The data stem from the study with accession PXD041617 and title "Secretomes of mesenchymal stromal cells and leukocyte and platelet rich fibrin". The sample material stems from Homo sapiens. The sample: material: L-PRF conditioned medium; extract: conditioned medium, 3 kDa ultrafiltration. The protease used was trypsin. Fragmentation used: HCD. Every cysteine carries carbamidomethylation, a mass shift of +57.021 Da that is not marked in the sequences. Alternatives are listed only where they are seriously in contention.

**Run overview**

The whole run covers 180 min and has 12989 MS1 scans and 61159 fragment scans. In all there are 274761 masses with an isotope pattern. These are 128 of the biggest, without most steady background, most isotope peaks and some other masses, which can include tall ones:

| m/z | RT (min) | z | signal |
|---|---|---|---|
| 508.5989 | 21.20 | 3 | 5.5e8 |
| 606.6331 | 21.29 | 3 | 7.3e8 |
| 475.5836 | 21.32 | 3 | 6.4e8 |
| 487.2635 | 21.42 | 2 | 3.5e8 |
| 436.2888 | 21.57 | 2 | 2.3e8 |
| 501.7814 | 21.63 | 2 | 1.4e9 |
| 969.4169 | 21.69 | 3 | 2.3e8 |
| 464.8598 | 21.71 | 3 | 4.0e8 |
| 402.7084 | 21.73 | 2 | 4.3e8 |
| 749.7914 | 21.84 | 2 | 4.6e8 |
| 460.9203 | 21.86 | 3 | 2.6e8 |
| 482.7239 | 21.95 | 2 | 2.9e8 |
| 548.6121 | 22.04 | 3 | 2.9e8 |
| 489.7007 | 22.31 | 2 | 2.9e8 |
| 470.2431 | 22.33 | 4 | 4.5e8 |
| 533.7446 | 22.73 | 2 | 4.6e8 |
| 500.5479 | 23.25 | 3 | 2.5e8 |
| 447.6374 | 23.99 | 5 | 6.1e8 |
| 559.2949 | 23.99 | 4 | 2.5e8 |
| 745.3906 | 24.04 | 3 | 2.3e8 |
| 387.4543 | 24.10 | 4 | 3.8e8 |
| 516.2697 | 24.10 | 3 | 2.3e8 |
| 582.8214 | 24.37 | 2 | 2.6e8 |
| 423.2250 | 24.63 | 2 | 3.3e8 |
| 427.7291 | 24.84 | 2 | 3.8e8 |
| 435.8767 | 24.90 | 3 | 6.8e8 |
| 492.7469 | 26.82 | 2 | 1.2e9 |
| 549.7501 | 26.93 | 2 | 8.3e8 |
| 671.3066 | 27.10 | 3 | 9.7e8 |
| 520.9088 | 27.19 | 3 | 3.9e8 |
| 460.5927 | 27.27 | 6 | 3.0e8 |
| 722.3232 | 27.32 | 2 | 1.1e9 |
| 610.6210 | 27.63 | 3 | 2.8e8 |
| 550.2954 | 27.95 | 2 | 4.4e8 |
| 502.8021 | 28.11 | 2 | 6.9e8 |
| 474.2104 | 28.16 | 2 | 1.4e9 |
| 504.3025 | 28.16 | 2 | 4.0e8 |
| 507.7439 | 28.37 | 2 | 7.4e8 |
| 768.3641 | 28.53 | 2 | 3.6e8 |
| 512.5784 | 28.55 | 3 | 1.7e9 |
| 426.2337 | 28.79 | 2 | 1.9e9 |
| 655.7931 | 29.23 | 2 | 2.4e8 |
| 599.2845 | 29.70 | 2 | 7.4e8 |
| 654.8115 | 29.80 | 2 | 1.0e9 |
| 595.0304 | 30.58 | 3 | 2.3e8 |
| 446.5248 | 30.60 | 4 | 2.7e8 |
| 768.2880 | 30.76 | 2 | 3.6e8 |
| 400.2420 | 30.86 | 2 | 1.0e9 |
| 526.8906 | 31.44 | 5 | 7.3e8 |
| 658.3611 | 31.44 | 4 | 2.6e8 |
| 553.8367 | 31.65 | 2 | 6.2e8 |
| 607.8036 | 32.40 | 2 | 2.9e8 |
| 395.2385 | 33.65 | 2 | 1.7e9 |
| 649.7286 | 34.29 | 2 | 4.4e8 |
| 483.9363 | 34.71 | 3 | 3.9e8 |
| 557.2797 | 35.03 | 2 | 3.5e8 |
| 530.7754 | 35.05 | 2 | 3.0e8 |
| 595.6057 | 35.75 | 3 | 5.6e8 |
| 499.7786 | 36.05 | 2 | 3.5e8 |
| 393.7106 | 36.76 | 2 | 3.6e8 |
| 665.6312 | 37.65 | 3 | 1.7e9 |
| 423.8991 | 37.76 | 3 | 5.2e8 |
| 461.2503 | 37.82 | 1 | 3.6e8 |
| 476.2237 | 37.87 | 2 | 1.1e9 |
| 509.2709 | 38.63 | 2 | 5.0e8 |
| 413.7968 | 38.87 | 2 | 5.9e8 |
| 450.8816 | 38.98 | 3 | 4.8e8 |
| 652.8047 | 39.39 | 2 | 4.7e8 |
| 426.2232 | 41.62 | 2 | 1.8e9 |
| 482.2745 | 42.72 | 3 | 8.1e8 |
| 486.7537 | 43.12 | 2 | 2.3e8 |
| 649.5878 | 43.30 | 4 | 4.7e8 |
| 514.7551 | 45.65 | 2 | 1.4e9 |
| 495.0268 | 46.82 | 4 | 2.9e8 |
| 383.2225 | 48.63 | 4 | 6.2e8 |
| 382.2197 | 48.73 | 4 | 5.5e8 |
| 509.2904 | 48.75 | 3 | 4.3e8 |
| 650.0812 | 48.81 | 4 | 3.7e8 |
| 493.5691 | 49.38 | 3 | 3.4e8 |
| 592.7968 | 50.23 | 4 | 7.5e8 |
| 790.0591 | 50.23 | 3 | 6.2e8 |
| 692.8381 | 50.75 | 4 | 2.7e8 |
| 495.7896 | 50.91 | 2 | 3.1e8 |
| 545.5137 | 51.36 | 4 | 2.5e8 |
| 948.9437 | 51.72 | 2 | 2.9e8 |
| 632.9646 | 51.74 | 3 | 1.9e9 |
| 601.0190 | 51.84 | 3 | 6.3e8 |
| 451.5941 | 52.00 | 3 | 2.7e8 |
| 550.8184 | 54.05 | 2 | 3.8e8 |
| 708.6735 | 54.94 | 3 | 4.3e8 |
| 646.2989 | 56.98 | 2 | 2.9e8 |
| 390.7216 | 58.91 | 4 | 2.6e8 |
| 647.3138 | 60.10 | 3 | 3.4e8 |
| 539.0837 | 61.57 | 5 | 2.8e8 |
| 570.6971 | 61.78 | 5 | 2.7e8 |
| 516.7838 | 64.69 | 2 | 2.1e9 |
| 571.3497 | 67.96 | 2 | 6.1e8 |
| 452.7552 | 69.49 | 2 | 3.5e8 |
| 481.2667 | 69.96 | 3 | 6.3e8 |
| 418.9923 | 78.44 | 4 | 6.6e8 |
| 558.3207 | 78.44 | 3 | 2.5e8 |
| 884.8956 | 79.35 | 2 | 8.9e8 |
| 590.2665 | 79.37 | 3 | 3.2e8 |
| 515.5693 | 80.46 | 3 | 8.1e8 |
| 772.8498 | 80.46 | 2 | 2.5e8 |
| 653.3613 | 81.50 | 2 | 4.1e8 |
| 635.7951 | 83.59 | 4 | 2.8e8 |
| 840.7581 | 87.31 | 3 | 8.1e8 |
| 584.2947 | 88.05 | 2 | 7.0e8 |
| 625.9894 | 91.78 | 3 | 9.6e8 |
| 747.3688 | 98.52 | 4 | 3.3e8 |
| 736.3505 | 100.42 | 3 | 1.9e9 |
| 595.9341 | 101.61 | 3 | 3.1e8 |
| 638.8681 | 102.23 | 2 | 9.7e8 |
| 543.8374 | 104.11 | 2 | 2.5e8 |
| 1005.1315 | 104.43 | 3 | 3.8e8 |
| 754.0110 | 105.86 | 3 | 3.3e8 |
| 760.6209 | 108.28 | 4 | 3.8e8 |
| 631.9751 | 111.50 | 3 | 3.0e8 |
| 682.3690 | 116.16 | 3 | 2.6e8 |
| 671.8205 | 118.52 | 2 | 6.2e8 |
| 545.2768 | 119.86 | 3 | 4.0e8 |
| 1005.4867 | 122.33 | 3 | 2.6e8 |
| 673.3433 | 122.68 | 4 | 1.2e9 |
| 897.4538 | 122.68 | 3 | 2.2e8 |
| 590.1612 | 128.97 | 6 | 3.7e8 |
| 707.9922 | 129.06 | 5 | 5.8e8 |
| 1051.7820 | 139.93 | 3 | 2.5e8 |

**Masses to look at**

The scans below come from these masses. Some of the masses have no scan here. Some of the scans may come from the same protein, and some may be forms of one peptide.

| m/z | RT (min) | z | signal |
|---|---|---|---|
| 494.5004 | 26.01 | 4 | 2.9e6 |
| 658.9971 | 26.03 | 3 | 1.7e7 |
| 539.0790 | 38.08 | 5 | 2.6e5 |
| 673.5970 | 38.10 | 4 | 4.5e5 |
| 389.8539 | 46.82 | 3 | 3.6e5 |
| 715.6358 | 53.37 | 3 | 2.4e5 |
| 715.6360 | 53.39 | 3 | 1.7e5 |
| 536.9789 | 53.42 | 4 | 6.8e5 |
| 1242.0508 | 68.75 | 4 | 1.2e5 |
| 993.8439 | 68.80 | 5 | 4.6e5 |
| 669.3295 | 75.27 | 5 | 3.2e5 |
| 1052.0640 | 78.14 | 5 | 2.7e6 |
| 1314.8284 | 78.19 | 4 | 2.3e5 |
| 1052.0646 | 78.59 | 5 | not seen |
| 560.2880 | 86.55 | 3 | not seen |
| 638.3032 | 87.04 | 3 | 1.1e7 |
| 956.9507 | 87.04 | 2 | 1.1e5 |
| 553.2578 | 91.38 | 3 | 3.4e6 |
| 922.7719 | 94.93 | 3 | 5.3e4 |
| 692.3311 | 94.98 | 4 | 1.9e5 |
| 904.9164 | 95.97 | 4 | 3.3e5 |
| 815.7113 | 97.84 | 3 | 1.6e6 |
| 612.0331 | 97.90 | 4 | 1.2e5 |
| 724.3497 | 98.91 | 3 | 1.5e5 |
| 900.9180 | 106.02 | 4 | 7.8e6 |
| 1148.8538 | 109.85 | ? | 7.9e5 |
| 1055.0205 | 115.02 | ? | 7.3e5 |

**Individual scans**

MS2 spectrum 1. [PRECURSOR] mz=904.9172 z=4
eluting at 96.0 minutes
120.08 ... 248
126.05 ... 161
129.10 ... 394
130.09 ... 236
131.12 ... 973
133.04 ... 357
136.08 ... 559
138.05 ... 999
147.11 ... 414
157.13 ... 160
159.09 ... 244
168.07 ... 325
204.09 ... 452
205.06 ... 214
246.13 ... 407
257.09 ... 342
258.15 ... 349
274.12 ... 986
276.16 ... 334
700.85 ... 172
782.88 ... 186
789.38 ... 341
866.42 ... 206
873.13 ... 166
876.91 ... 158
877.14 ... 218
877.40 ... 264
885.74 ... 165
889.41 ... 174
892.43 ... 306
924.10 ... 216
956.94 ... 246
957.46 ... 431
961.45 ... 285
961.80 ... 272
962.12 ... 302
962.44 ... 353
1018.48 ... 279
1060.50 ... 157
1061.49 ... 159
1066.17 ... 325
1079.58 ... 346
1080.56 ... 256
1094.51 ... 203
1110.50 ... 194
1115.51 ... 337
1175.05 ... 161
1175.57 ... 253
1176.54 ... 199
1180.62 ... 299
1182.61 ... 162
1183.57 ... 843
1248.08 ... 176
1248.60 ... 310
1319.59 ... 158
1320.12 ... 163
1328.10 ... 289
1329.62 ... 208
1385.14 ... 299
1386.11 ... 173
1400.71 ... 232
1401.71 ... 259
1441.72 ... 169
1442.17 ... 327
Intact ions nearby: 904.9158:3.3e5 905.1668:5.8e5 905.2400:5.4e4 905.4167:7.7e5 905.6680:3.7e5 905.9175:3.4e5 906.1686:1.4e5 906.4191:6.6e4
First choice: LCM[+15.9949]GSGLNLCEPNNKEGYYGYTGAFRCLVEK
P(correct): 90%
Source protein: Serotransferrin (TF, P02787)
Ion assignments:
ion	m/z
b2	274.12
y20(2+)	1183.57
immonium Y	136.08
y1	147.11
a2	246.13
y1-H2O	129.10
immonium C(cam)	133.04
b9	962.44
y2-H2O	258.15
y9	1079.58
y20(3+)	789.38
y2	276.16
y28(3+)	1066.17
y15(2+)	892.43
y10	1180.62
y22(2+)	1328.10
y24(3+)	961.45
y12 M+1	1401.71
immonium F	120.08
y16(2+)	956.94
y1-NH3	130.09
y12	1400.71
int. M[+15.9949]G	205.06
y21(2+)	1248.08
y12(2+)	700.85
y22(3+)	885.74
y20-NH3(2+)	1175.05
y22-NH3(2+)	1319.59

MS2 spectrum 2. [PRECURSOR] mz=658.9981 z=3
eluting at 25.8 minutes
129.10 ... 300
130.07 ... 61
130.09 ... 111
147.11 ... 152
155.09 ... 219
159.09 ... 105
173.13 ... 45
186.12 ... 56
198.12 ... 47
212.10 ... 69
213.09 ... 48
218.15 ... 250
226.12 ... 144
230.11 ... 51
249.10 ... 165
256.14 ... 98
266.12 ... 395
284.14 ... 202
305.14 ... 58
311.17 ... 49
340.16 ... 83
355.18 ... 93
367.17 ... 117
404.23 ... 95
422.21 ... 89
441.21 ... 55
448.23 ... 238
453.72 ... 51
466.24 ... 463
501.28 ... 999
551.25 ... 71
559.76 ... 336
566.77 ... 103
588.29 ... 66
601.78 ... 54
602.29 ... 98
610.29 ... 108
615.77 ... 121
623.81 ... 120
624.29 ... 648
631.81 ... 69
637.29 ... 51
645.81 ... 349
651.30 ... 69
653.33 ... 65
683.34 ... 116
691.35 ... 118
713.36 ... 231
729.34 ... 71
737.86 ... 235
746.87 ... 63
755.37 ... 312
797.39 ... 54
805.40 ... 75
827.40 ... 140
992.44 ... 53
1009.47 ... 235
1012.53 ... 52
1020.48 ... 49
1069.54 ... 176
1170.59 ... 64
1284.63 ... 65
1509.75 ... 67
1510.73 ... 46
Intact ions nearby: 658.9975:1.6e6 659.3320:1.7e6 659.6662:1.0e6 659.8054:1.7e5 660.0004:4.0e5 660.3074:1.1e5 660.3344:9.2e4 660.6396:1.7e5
First choice: HQTVPQNTGGKNPDPWAK
P(correct): 99%
Source protein: Serotransferrin (TF, P02787)
Ion assignments:
ion	m/z
y4	501.28
b4	466.24
b2	266.12
y14(2+)	755.37
y1-H2O	129.10
y2	218.15
b4-H2O	448.23
b14(2+)	737.86
y6	713.36
int. PW	284.14
y10	1069.54
b2-NH3	249.10
y1	147.11
int. PQ	226.12
y7	827.40
b6	691.35
b3	367.17
y1-NH3	130.09
immonium W	159.09
int. PW-CO	256.14
y3	404.23
int. PWA	355.18
int. PQN	340.16
b14-NH3(2+)	729.34
int. NP	212.10
b12(2+)	631.81
y14	1509.75
y12	1284.63
precursor-NH3(3+)	653.33
y11	1170.59
y14-NH3(2+)	746.87
int. GK	186.12
int. PQNT	441.21
y9	1012.53
int. QT	230.11
b8(2+)	453.72
b10	1020.48
int. PD	213.09
int. PQ-CO	198.12

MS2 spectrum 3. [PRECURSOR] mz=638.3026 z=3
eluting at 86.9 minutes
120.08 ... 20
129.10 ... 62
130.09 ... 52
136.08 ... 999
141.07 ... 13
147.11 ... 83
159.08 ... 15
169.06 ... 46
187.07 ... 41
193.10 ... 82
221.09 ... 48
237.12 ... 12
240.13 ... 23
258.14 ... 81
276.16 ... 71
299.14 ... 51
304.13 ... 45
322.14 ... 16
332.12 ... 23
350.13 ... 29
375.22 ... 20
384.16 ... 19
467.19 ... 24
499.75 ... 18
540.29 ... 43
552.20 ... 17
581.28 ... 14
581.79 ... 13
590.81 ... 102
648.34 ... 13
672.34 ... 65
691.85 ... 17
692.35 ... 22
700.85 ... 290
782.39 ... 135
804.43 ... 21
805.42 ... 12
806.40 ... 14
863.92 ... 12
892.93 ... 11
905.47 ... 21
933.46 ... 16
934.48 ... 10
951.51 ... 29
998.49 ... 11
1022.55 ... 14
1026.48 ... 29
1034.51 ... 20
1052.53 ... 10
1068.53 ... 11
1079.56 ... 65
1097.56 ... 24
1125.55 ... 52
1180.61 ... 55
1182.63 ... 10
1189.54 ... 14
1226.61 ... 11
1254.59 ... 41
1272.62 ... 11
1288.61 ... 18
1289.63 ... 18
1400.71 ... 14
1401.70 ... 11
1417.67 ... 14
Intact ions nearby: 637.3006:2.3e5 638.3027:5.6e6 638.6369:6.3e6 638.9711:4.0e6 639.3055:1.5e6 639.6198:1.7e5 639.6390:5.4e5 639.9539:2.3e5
Compared with scan 1, this peptide measures about 1703.75 Da lighter. Shared peaks include that scan's y1, y2, y9, y10, y12 and y12(2+).
First choice: EGYYGYTGAFRCLVEK
P(correct): 99%
Source protein: Serotransferrin (TF, P02787)
Ion assignments:
ion	m/z
immonium Y	136.08
y12(2+)	700.85
y13(2+)	782.39
y10(2+)	590.81
y1	147.11
int. GY-CO	193.10
y2-H2O	258.14
y2	276.16
y9	1079.56
y11(2+)	672.34
y1-H2O	129.10
y10	1180.61
y1-NH3	130.09
int. GY	221.09
b2-H2O	169.06
y9(2+)	540.29
b2	187.07
y7	951.51
b3	350.13
b3-H2O	332.12
y12-H2O(2+) M+1	692.35
y6	804.43
y3	375.22
immonium F	120.08
int. GYY	384.16
y12-H2O(2+)	691.85
b5-H2O	552.20
a3	322.14
a2	159.08
y8	1022.55
y12	1400.71
y5	648.34
y14(2+)	863.92
y7-NH3	934.48

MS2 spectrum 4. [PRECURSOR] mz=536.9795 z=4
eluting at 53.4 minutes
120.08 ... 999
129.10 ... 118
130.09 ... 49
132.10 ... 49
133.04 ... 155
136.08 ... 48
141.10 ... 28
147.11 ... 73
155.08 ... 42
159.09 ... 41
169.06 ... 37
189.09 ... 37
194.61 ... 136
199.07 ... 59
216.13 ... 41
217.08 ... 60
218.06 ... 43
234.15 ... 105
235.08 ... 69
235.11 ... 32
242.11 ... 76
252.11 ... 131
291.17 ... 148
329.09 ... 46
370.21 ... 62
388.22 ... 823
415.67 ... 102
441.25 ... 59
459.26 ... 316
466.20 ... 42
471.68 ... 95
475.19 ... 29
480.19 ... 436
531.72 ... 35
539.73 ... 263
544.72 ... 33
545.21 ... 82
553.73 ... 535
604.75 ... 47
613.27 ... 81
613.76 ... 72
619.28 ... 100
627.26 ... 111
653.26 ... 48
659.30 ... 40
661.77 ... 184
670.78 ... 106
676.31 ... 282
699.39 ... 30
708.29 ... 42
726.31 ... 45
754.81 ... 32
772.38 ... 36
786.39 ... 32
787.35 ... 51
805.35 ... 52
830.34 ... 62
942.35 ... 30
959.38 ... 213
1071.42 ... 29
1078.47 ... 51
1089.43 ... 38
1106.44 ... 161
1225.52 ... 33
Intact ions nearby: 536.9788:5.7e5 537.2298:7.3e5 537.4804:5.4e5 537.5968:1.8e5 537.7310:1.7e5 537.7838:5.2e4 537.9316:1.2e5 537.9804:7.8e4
First choice: NHCRFDEFFSEGCAPGSK
P(correct): 99%
Source protein: Serotransferrin (TF, P02787)
Ion assignments:
ion	m/z
immonium F	120.08
y4	388.22
b8(2+)	553.73
b7(2+)	480.19
y5	459.26
y7	676.31
b7	959.38
b10-H2O(2+)	661.77
b8	1106.44
immonium C(cam)	133.04
y3	291.17
y4(2+)	194.61
b2	252.11
y1-H2O	129.10
b9(2+)	627.26
b10(2+)	670.78
y2	234.15
b6(2+)	415.67
y6	619.28
b7-NH3(2+)	471.68
b8-NH3(2+)	545.21
int. PGS	242.11
y1	147.11
b2-NH3	235.08
y4-H2O	370.21
b6	830.34
int. SE	217.08
int. SE-H2O	199.07
y5-H2O	441.25
y8	805.35
y8-H2O	787.35
y1-NH3	130.09
int. GC	218.06
int. PG	155.08
y2-H2O	216.13
int. SE-CO	189.09
b8-H2O(2+)	544.72
int. FS	235.11
b12-H2O(2+)	754.81
b7-NH3	942.35

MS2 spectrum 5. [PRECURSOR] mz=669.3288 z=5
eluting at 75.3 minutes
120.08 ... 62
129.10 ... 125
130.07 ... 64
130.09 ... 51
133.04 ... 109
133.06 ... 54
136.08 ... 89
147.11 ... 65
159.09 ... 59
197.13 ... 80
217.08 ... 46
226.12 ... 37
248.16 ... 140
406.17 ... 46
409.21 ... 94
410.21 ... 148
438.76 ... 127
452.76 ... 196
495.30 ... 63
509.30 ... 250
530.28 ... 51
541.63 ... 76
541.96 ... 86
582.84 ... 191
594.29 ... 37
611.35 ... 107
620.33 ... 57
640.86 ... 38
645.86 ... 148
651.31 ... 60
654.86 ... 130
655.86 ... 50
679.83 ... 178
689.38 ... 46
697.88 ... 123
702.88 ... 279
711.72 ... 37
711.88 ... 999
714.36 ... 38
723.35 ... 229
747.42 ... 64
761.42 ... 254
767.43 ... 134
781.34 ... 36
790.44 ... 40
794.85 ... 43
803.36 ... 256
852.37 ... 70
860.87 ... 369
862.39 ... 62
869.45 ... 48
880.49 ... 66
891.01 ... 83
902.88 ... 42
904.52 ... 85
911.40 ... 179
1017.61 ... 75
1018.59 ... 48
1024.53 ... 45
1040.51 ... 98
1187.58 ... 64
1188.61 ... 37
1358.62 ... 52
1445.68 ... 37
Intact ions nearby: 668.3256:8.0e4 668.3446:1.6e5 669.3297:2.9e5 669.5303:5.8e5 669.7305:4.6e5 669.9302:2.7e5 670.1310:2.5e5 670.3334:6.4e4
First choice: ILRQQQHLFGSNVTDCSGNFCLFRSETK
P(correct): 99%
Source protein: Serotransferrin (TF, P02787)
Ion assignments:
ion	m/z
b12(2+)	711.88
y14(2+)	860.87
b12-H2O(2+)	702.88
y13(2+)	803.36
b13(2+)	761.42
b8(2+)	509.30
y12(2+)	723.35
b7(2+)	452.76
b9(2+)	582.84
y15(2+)	911.40
y11(2+)	679.83
b11-H2O(2+)	645.86
y2	248.16
b11(2+)	654.86
y1-H2O	129.10
immonium C(cam)	133.04
b10(2+)	611.35
y8	1040.51
b14(3+) M+1	541.96
b7	904.52
b14(3+)	541.63
b8	1017.61
y14-NH3(2+)	852.37
y7	880.49
y1	147.11
y9	1187.58
immonium F	120.08
y10(2+)	651.31
y5	620.33
y1-NH3	130.09
b15(2+)	869.45
int. FGSN	406.17
int. TD	217.08
y13-NH3(2+)	794.85
y15-NH3(2+)	902.88
y12	1445.68
y9(2+)	594.29

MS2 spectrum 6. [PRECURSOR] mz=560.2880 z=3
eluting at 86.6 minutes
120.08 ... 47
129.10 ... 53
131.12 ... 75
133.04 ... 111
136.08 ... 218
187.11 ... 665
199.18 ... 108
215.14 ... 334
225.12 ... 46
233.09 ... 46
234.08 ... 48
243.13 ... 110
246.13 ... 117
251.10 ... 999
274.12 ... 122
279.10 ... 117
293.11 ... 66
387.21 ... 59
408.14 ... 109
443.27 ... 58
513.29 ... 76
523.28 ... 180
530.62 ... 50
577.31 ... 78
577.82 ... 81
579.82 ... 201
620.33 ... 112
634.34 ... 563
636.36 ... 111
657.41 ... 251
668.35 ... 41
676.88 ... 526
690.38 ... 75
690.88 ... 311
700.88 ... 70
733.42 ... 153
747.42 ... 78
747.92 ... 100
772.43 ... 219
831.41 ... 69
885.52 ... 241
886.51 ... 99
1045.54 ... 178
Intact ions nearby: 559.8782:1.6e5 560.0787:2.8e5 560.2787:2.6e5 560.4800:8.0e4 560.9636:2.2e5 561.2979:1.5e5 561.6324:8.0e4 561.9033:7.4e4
First choice: DYELLCLDGTRKPV
P(correct): 99%
Source protein: Serotransferrin (TF, P02787)
Ion assignments:
ion	m/z
a2	251.10
y2	215.14
y6	657.41
y8	885.52
y7	772.43
immonium Y	136.08
y10(2+)	579.82
y9(2+)	523.28
y9	1045.54
int. LC	274.12
int. LC-CO	246.13
b2	279.10
y11(2+)	636.36
immonium C(cam)	133.04
int. EL	243.13
b3	408.14
y12(2+)	700.88
int. YE	293.11
int. LLC	387.21
y8(2+)	443.27
int. EL-H2O	225.12

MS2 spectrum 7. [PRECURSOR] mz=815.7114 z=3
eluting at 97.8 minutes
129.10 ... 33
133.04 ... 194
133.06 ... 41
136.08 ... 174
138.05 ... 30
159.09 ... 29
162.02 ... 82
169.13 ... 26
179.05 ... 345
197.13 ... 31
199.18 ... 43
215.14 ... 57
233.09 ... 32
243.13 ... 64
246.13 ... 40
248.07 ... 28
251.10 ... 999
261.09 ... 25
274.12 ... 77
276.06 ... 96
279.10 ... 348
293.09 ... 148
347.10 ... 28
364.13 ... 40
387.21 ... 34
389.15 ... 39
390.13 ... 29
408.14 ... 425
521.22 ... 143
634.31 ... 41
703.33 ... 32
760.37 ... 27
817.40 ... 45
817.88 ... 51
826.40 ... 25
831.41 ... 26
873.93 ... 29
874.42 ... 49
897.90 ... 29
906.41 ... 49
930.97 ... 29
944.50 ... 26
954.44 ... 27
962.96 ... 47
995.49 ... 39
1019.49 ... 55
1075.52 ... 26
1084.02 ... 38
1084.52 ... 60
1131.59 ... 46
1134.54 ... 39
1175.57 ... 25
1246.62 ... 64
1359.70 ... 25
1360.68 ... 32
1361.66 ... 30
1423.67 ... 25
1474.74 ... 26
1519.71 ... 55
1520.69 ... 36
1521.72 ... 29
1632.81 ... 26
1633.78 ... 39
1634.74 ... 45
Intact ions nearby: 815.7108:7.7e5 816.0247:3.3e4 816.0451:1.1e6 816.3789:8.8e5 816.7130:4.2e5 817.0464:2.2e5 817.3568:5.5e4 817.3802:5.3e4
Relative to scan 6, the neutral mass is about 766.27 Da heavier. Recurring here: scan 6's b2 and b3. Shifted by that mass, divided by the ion's charge: that scan's y6 to 1423.67 (y12 here), y8(2+) to 826.40 (y14(2+) here), y9(2+) to 906.41 (y15(2+) here), y10(2+) to 962.96 (y16(2+) here), y11(2+) to 1019.49 (y17(2+) here).
First choice: DYELLCLDGTRKPVEEYANC
P(correct): 90%
Source protein: Serotransferrin (TF, P02787)
Ion assignments:
ion	m/z
a2	251.10
b3	408.14
b2	279.10
y1	179.05
immonium C(cam)	133.04
immonium Y	136.08
y2	293.09
b4	521.22
y2-NH3	276.06
int. LC	274.12
int. EL	243.13
y18(2+) M+1	1084.52
int. EL-CO	215.14
y17(2+)	1019.49
y14-NH3(2+)	817.88
y15(2+)	906.41
y16(2+)	962.96
y14-H2O(2+)	817.40
y14-NH3	1634.74
b5	634.31
y3	364.13
int. LC-CO	246.13
int. CLD	389.15
y14-H2O	1633.78
y18(2+)	1084.02
y13-H2O	1520.69
int. LLC	387.21
y12-H2O(2+)	703.33
int. PV	197.13
b3-H2O	390.13
y15-NH3(2+)	897.90
y3-NH3	347.10
y16-NH3(2+)	954.44
int. PV-CO	169.13
y14(2+)	826.40
b2-H2O	261.09
y12	1423.67

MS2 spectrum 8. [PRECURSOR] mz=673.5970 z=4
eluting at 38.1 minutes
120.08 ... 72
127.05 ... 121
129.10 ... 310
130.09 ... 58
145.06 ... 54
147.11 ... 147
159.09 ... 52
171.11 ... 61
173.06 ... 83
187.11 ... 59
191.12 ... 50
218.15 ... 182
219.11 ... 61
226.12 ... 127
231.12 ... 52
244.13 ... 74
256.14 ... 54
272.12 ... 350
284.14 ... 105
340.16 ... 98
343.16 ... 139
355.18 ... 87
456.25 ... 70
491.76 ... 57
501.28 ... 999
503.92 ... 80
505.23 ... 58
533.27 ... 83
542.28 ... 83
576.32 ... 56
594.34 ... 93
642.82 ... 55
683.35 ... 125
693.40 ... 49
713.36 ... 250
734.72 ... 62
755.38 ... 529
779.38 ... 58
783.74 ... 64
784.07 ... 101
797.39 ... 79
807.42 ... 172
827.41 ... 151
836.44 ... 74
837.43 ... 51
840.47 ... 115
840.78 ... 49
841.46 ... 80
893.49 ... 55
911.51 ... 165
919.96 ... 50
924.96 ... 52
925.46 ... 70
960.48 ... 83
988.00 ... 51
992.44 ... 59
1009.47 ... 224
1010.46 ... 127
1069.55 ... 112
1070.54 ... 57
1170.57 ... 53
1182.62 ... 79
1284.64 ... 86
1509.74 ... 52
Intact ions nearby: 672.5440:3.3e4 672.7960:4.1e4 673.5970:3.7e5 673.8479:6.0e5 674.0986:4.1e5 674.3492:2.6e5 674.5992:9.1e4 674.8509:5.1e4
Relative to scan 2, this peptide measures about 716.39 Da heavier. Recurring here: that scan's y4, y6, y7, y10, y11, y12, y14 and y14(2+). Shifted by that mass: that scan's b4 to 1182.62 (b11 here).
First choice: GDVAFVKHQTVPQNTGGKNPDPWAK
P(correct): 99%
Source protein: Serotransferrin (TF, P02787)
Ion assignments:
ion	m/z
y4	501.28
y14(2+)	755.38
b3	272.12
y1-H2O	129.10
y6	713.36
y2	218.15
y22(3+)	807.42
y7	827.41
y1	147.11
b4	343.16
int. PQ	226.12
y10	1069.55
int. PW	284.14
y21(3+) M+1	784.07
int. PQN	340.16
int. PWA	355.18
y12	1284.64
b10(2+)	542.28
b2	173.06
b10-H2O(2+)	533.27
y14(3+)	503.92
b11	1182.62
a3	244.13
b8-H2O	836.44
immonium F	120.08
y21(3+)	783.74
y20(3+)	734.72
int. VA	171.11
int. AF	219.11
y1-NH3	130.09
b9(2+)	491.76
y12(2+)	642.82
a2	145.06
int. PW-CO	256.14
y11	1170.57
immonium W	159.09
y14	1509.74
y18(2+)	988.00
b8-NH3	837.43
int. AF-CO	191.12

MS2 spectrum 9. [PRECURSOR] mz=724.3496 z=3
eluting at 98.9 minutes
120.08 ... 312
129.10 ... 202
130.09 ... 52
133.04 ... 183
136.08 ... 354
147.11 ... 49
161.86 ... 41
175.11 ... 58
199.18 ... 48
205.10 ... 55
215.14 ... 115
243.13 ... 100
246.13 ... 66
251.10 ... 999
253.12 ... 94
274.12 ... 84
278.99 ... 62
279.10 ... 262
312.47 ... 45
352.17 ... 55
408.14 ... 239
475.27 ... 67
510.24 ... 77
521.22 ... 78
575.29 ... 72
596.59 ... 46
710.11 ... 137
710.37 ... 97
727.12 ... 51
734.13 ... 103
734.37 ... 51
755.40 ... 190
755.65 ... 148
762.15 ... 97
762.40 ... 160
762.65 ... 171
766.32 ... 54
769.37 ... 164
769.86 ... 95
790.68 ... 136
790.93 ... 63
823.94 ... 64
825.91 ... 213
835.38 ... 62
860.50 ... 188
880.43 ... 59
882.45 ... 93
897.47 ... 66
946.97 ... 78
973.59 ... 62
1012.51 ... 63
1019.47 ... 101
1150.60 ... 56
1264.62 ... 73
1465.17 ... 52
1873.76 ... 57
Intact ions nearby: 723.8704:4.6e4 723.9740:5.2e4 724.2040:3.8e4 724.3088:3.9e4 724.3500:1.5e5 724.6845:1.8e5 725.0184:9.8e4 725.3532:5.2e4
Against scan 7, the neutral mass is about 274.09 Da lighter. Shared peaks include scan 7's b2, b3 and b4. Shifted by that mass, divided by the ion's charge: scan 7's y15(2+) to 769.37 (y13(2+) here), y16(2+) to 825.91 (y14(2+) here), y17(2+) to 882.45 (y15(2+) here), y18(2+) to 946.97 (y16(2+) here).
First choice: DYELLCLDGTRKPVEEYA
P(correct): 90%
Source protein: Serotransferrin (TF, P02787)
Ion assignments:
ion	m/z
a2	251.10
immonium Y	136.08
b2	279.10
b3	408.14
y14(2+)	825.91
immonium C(cam)	133.04
y13(2+)	769.37
y2	253.12
y15(2+)	882.45
y16(2+)	946.97
b4	521.22
y11	1264.62
y10(2+)	575.29

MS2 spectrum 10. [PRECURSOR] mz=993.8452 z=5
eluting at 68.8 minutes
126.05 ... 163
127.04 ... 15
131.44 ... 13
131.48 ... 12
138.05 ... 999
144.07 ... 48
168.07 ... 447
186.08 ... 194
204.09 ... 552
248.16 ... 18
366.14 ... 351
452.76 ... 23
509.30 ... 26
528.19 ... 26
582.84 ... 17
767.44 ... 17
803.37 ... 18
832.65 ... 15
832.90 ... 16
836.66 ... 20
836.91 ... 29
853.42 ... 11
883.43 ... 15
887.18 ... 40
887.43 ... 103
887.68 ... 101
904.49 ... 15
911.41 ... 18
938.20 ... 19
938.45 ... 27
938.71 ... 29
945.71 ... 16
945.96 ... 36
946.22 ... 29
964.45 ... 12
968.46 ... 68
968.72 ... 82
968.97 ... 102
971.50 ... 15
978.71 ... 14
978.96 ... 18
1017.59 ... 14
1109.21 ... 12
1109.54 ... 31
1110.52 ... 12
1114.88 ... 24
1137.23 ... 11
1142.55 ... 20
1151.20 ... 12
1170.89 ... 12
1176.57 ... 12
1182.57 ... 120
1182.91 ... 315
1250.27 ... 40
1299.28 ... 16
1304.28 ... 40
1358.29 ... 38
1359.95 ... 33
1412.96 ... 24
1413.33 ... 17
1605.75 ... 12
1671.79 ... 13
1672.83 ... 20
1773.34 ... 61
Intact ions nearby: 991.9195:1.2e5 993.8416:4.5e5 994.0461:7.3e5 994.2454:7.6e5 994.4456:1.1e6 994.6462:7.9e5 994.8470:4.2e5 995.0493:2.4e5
First choice: ILRQQQHLFGSNVTDCSGNFCLFRSETK + an N-glycan of composition HexNAc4Hex5 (+1622.582 Da) (site open)
P(correct): 90%
Source protein: Serotransferrin (TF, P02787)
Ion assignments:
ion	m/z
HexNAc fragment	138.05
HexNAc	204.09
HexNAc-2H2O	168.07
HexHexNAc	366.14
Y1(3+) M+1	1182.91
HexNAc-H2O	186.08
Y1(3+)	1182.57
Y1(4+) M+1	887.43
Y1(4+) M+2	887.68
Y1(2+)	1773.34
HexNAc fragment	144.07
Y2(3+)	1250.27
Y1(4+)	887.18
Y3(3+)	1304.28
Y4(3+)	1358.29
b8(2+)	509.30
Hex2HexNAc	528.19
Y0(3+)	1114.88
b7(2+)	452.76
y2	248.16
y13(2+)	803.37
y15(2+)	911.41
b9(2+)	582.84
b6	767.44
b8	1017.59
Y0(2+)	1671.79
y13	1605.75

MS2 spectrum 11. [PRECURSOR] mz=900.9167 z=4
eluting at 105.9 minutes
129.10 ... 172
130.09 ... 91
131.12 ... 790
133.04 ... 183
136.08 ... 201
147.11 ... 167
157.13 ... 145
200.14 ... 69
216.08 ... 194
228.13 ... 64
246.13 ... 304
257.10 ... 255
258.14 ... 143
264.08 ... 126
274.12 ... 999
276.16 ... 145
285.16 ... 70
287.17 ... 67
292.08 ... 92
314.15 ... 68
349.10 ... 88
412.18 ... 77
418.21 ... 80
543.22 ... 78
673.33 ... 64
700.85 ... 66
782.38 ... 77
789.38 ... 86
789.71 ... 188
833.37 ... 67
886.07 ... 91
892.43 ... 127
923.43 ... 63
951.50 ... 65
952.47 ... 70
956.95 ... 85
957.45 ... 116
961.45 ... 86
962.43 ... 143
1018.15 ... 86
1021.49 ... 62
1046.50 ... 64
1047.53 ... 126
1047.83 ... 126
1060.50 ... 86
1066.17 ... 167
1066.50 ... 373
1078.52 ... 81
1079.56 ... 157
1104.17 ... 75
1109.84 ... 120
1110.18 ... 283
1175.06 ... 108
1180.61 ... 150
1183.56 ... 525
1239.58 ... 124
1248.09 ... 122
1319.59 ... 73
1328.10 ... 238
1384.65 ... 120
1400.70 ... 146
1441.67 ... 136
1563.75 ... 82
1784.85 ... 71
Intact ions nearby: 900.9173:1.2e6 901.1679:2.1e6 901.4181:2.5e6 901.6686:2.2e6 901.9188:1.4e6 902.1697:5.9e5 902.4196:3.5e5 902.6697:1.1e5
Against scan 1, this peptide measures about 16.00 Da lighter. Recurring here: that scan's y15(2+), y16(2+), y20(2+), y20(3+), y21(2+), y22(2+), y24(3+) and y28(3+).
First choice: LCMGSGLNLCEPNNKEGYYGYTGAFRCLVEK
P(correct): 99%
Source protein: Serotransferrin (TF, P02787)
Ion assignments:
ion	m/z
b2	274.12
y20(2+)	1183.56
y28(3+) M+1	1066.50
a2	246.13
y29(3+) M+1	1110.18
y22(2+)	1328.10
immonium Y	136.08
y20(3+) M+1	789.71
immonium C(cam)	133.04
y1-H2O	129.10
y1	147.11
y28(3+)	1066.17
y9	1079.56
y10	1180.61
y12	1400.70
y2	276.16
y2-H2O	258.14
y24(2+)	1441.67
y15(2+)	892.43
int. CM-CO	264.08
y21-NH3(2+)	1239.58
y21(2+)	1248.09
y23(2+)	1384.65
y29(3+)	1109.84
y16(2+) M+1	957.45
y20-NH3(2+)	1175.06
int. CM	292.08
y1-NH3	130.09
int. CMG	349.10
y24(3+)	961.45
y26(3+)	1018.15
y20(3+)	789.38
y16(2+)	956.95
y13	1563.75
y13(2+)	782.38
y22-NH3(2+)	1319.59
int. GLN	285.16
int. LN-CO	200.14
b8	833.37
y12(2+)	700.85
y7	951.50
int. LN	228.13
y23(3+)	923.43

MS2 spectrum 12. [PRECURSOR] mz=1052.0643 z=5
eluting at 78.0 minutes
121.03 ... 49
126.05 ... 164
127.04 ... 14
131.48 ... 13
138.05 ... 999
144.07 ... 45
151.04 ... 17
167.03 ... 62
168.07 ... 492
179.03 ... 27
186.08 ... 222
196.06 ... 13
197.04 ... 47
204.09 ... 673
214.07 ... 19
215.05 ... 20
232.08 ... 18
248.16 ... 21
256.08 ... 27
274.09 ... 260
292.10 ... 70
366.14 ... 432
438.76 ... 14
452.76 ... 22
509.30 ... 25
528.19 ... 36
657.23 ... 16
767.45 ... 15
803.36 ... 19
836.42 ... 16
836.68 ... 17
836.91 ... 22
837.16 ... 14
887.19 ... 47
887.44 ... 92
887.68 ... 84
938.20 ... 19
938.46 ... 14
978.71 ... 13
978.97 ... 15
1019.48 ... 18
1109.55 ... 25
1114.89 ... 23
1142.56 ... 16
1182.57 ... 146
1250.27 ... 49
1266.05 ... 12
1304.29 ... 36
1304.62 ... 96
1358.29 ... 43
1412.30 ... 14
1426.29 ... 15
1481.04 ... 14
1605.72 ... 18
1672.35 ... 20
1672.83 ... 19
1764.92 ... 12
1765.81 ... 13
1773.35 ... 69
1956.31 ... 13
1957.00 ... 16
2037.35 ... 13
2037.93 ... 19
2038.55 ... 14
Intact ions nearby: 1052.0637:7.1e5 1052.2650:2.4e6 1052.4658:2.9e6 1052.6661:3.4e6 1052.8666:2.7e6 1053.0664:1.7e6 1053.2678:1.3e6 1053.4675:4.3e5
First choice: unidentified

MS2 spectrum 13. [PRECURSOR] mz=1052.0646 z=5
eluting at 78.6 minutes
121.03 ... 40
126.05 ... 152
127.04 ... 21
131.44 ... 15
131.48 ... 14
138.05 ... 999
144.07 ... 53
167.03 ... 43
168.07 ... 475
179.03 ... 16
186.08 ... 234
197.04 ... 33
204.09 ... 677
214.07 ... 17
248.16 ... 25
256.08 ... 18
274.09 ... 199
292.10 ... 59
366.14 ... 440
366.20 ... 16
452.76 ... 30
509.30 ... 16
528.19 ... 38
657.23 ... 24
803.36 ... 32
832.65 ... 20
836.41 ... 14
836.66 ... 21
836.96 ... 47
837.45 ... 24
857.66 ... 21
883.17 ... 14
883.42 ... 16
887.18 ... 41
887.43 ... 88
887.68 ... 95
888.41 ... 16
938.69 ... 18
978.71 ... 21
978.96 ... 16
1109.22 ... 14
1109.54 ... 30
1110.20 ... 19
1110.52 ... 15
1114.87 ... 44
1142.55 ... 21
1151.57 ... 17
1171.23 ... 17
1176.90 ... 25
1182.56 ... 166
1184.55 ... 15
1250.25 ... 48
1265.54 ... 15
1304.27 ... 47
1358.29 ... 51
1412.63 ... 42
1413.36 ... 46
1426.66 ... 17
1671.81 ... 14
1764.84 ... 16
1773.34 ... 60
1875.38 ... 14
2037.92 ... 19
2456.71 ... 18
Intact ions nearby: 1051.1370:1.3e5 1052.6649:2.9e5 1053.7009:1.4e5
First choice: none found

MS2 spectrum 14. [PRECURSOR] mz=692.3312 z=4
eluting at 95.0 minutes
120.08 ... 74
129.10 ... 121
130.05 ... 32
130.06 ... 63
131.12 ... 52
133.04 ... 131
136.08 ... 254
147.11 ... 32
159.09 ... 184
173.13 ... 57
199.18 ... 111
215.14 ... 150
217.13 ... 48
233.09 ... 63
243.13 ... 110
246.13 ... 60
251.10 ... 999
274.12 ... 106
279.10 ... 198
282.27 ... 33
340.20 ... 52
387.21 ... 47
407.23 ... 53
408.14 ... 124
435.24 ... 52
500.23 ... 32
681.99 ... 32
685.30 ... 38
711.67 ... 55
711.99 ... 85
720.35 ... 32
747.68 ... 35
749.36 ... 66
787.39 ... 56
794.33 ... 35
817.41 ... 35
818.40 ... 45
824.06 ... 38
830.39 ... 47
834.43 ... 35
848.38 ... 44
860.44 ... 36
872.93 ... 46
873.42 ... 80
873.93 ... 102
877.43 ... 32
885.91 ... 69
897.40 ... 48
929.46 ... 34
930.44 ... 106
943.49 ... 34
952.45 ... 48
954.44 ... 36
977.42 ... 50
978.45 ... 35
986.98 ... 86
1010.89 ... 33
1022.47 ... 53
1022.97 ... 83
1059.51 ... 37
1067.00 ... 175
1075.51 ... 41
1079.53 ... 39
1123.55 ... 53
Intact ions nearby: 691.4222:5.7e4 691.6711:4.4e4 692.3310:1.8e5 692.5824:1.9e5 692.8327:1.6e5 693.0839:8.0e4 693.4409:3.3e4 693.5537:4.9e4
Compared with scan 7, this peptide measures about 321.18 Da heavier. Shared peaks include that scan's b2 and b3. Shifted by that mass, divided by the ion's charge: that scan's y1 to 500.23 (y4 here), y3 to 685.30 (y6 here), y14(2+) to 986.98 (y17(2+) here), y15(2+) to 1067.00 (y18(2+) here), y16(2+) to 1123.55 (y19(2+) here).
First choice: DYELLCLDGTRKPVEEYANCHLA
P(correct): 99%
Source protein: Serotransferrin (TF, P02787)
Ion assignments:
ion	m/z
a2	251.10
immonium Y	136.08
b2	279.10
y18(2+)	1067.00
int. EL-CO	215.14
immonium C(cam)	133.04
b3	408.14
int. EL	243.13
int. LC	274.12
y16(2+)	930.44
y15(2+) M+2	873.93
y17(2+)	986.98
y18(3+) M+1	711.99
y15(2+) M+1	873.42
y19(3+)	749.36
int. LC-CO	246.13
y18(3+)	711.67
y19(2+)	1123.55
y3	340.20
y8	977.42
int. LLC	387.21
y15(2+)	872.93
y7	848.38
y6	685.30
b6	794.33
y17-NH3(2+)	978.45
y4	500.23

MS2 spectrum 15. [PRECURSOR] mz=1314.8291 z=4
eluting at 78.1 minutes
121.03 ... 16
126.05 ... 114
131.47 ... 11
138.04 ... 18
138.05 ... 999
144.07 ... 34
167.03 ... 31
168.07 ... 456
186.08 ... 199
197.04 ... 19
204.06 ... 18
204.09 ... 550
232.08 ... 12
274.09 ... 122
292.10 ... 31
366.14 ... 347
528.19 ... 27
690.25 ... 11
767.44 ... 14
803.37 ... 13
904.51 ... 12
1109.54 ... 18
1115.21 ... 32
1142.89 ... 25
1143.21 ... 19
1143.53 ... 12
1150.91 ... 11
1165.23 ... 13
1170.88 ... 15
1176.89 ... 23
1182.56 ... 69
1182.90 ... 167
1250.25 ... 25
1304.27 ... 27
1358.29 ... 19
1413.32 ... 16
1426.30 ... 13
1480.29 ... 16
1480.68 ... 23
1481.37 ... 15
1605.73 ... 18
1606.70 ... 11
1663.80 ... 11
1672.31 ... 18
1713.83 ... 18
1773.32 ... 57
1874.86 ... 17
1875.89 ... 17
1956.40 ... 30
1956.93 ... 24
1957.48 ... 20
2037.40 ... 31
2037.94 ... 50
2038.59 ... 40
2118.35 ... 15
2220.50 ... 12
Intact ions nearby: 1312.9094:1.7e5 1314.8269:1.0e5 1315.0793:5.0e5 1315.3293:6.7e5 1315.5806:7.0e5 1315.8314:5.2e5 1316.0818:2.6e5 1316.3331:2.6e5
First choice: no confident match

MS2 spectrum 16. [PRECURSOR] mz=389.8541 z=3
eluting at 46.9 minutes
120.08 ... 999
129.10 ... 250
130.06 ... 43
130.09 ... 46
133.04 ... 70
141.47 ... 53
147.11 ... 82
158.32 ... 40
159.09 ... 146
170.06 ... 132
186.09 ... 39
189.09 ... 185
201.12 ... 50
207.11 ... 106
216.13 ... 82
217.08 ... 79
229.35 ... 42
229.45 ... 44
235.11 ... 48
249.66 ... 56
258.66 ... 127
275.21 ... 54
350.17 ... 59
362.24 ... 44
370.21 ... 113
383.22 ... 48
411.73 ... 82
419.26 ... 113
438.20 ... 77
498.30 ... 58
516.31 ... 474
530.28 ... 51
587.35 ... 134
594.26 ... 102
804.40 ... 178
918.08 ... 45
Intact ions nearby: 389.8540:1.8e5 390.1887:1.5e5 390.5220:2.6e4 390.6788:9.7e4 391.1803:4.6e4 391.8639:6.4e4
First choice: FSEGCAPGSKK
P(correct): 99%
Source protein: Serotransferrin (TF, P02787)
Ion assignments:
ion	m/z
immonium F	120.08
y5	516.31
y1-H2O	129.10
int. SE-CO	189.09
y8	804.40
y6	587.35
y5(2+)	258.66
int. PGSK	370.21
y4	419.26
a2	207.11
y1	147.11
int. SK	216.13
int. SE	217.08
immonium C(cam)	133.04
y5-H2O	498.30
y5-H2O(2+)	249.66
y2	275.21
b2	235.11
y1-NH3	130.09
y3	362.24

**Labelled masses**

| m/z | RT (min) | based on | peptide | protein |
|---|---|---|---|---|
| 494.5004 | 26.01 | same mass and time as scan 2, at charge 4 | HQTVPQNTGGKNPDPWAK | TF |
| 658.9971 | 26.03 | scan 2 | HQTVPQNTGGKNPDPWAK | TF |
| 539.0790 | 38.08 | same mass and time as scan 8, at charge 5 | GDVAFVKHQTVPQNTGGKNPDPWAK | TF |
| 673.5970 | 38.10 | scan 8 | GDVAFVKHQTVPQNTGGKNPDPWAK | TF |
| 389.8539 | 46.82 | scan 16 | FSEGCAPGSKK | TF |
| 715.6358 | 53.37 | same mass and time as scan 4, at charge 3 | NHCRFDEFFSEGCAPGSK | TF |
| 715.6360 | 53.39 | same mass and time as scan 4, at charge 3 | NHCRFDEFFSEGCAPGSK | TF |
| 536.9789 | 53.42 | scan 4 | NHCRFDEFFSEGCAPGSK | TF |
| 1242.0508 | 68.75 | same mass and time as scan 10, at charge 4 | ILRQQQHLFGSNVTDCSGNFCLFRSETK + an N-glycan of composition HexNAc4Hex5 (+1622.582 Da) (site open) | TF |
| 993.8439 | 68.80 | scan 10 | ILRQQQHLFGSNVTDCSGNFCLFRSETK, carrying an N-glycan of composition HexNAc4Hex5 (+1622.582 Da) at an undetermined site | TF |
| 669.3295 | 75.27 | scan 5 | ILRQQQHLFGSNVTDCSGNFCLFRSETK | TF |
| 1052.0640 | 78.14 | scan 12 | not assigned | - |
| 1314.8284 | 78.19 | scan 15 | not assigned | - |
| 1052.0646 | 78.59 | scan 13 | not assigned | - |
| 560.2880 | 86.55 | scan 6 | DYELLCLDGTRKPV | TF |
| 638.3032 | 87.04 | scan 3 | EGYYGYTGAFRCLVEK | TF |
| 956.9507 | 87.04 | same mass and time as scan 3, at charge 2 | EGYYGYTGAFRCLVEK | TF |
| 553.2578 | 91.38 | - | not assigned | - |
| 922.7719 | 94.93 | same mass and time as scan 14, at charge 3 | DYELLCLDGTRKPVEEYANCHLA | TF |
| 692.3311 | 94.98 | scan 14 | DYELLCLDGTRKPVEEYANCHLA | TF |
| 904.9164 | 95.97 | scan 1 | LCM[+15.9949]GSGLNLCEPNNKEGYYGYTGAFRCLVEK | TF |
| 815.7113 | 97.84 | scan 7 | DYELLCLDGTRKPVEEYANC | TF |
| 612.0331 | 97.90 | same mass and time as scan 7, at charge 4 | DYELLCLDGTRKPVEEYANC | TF |
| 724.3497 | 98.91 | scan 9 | DYELLCLDGTRKPVEEYA | TF |
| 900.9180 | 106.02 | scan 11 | LCMGSGLNLCEPNNKEGYYGYTGAFRCLVEK | TF |
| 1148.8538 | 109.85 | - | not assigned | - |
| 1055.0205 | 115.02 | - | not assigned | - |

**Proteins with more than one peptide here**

- Scans 1, 2, 3, 4, 5, 6, 7, 8, 9, 10, 11, 14 and 16: 11 peptides of Serotransferrin (TF, P02787). These scans cover residues 491-509, 516-571, 577-599 and 619-646 of its 698 residues.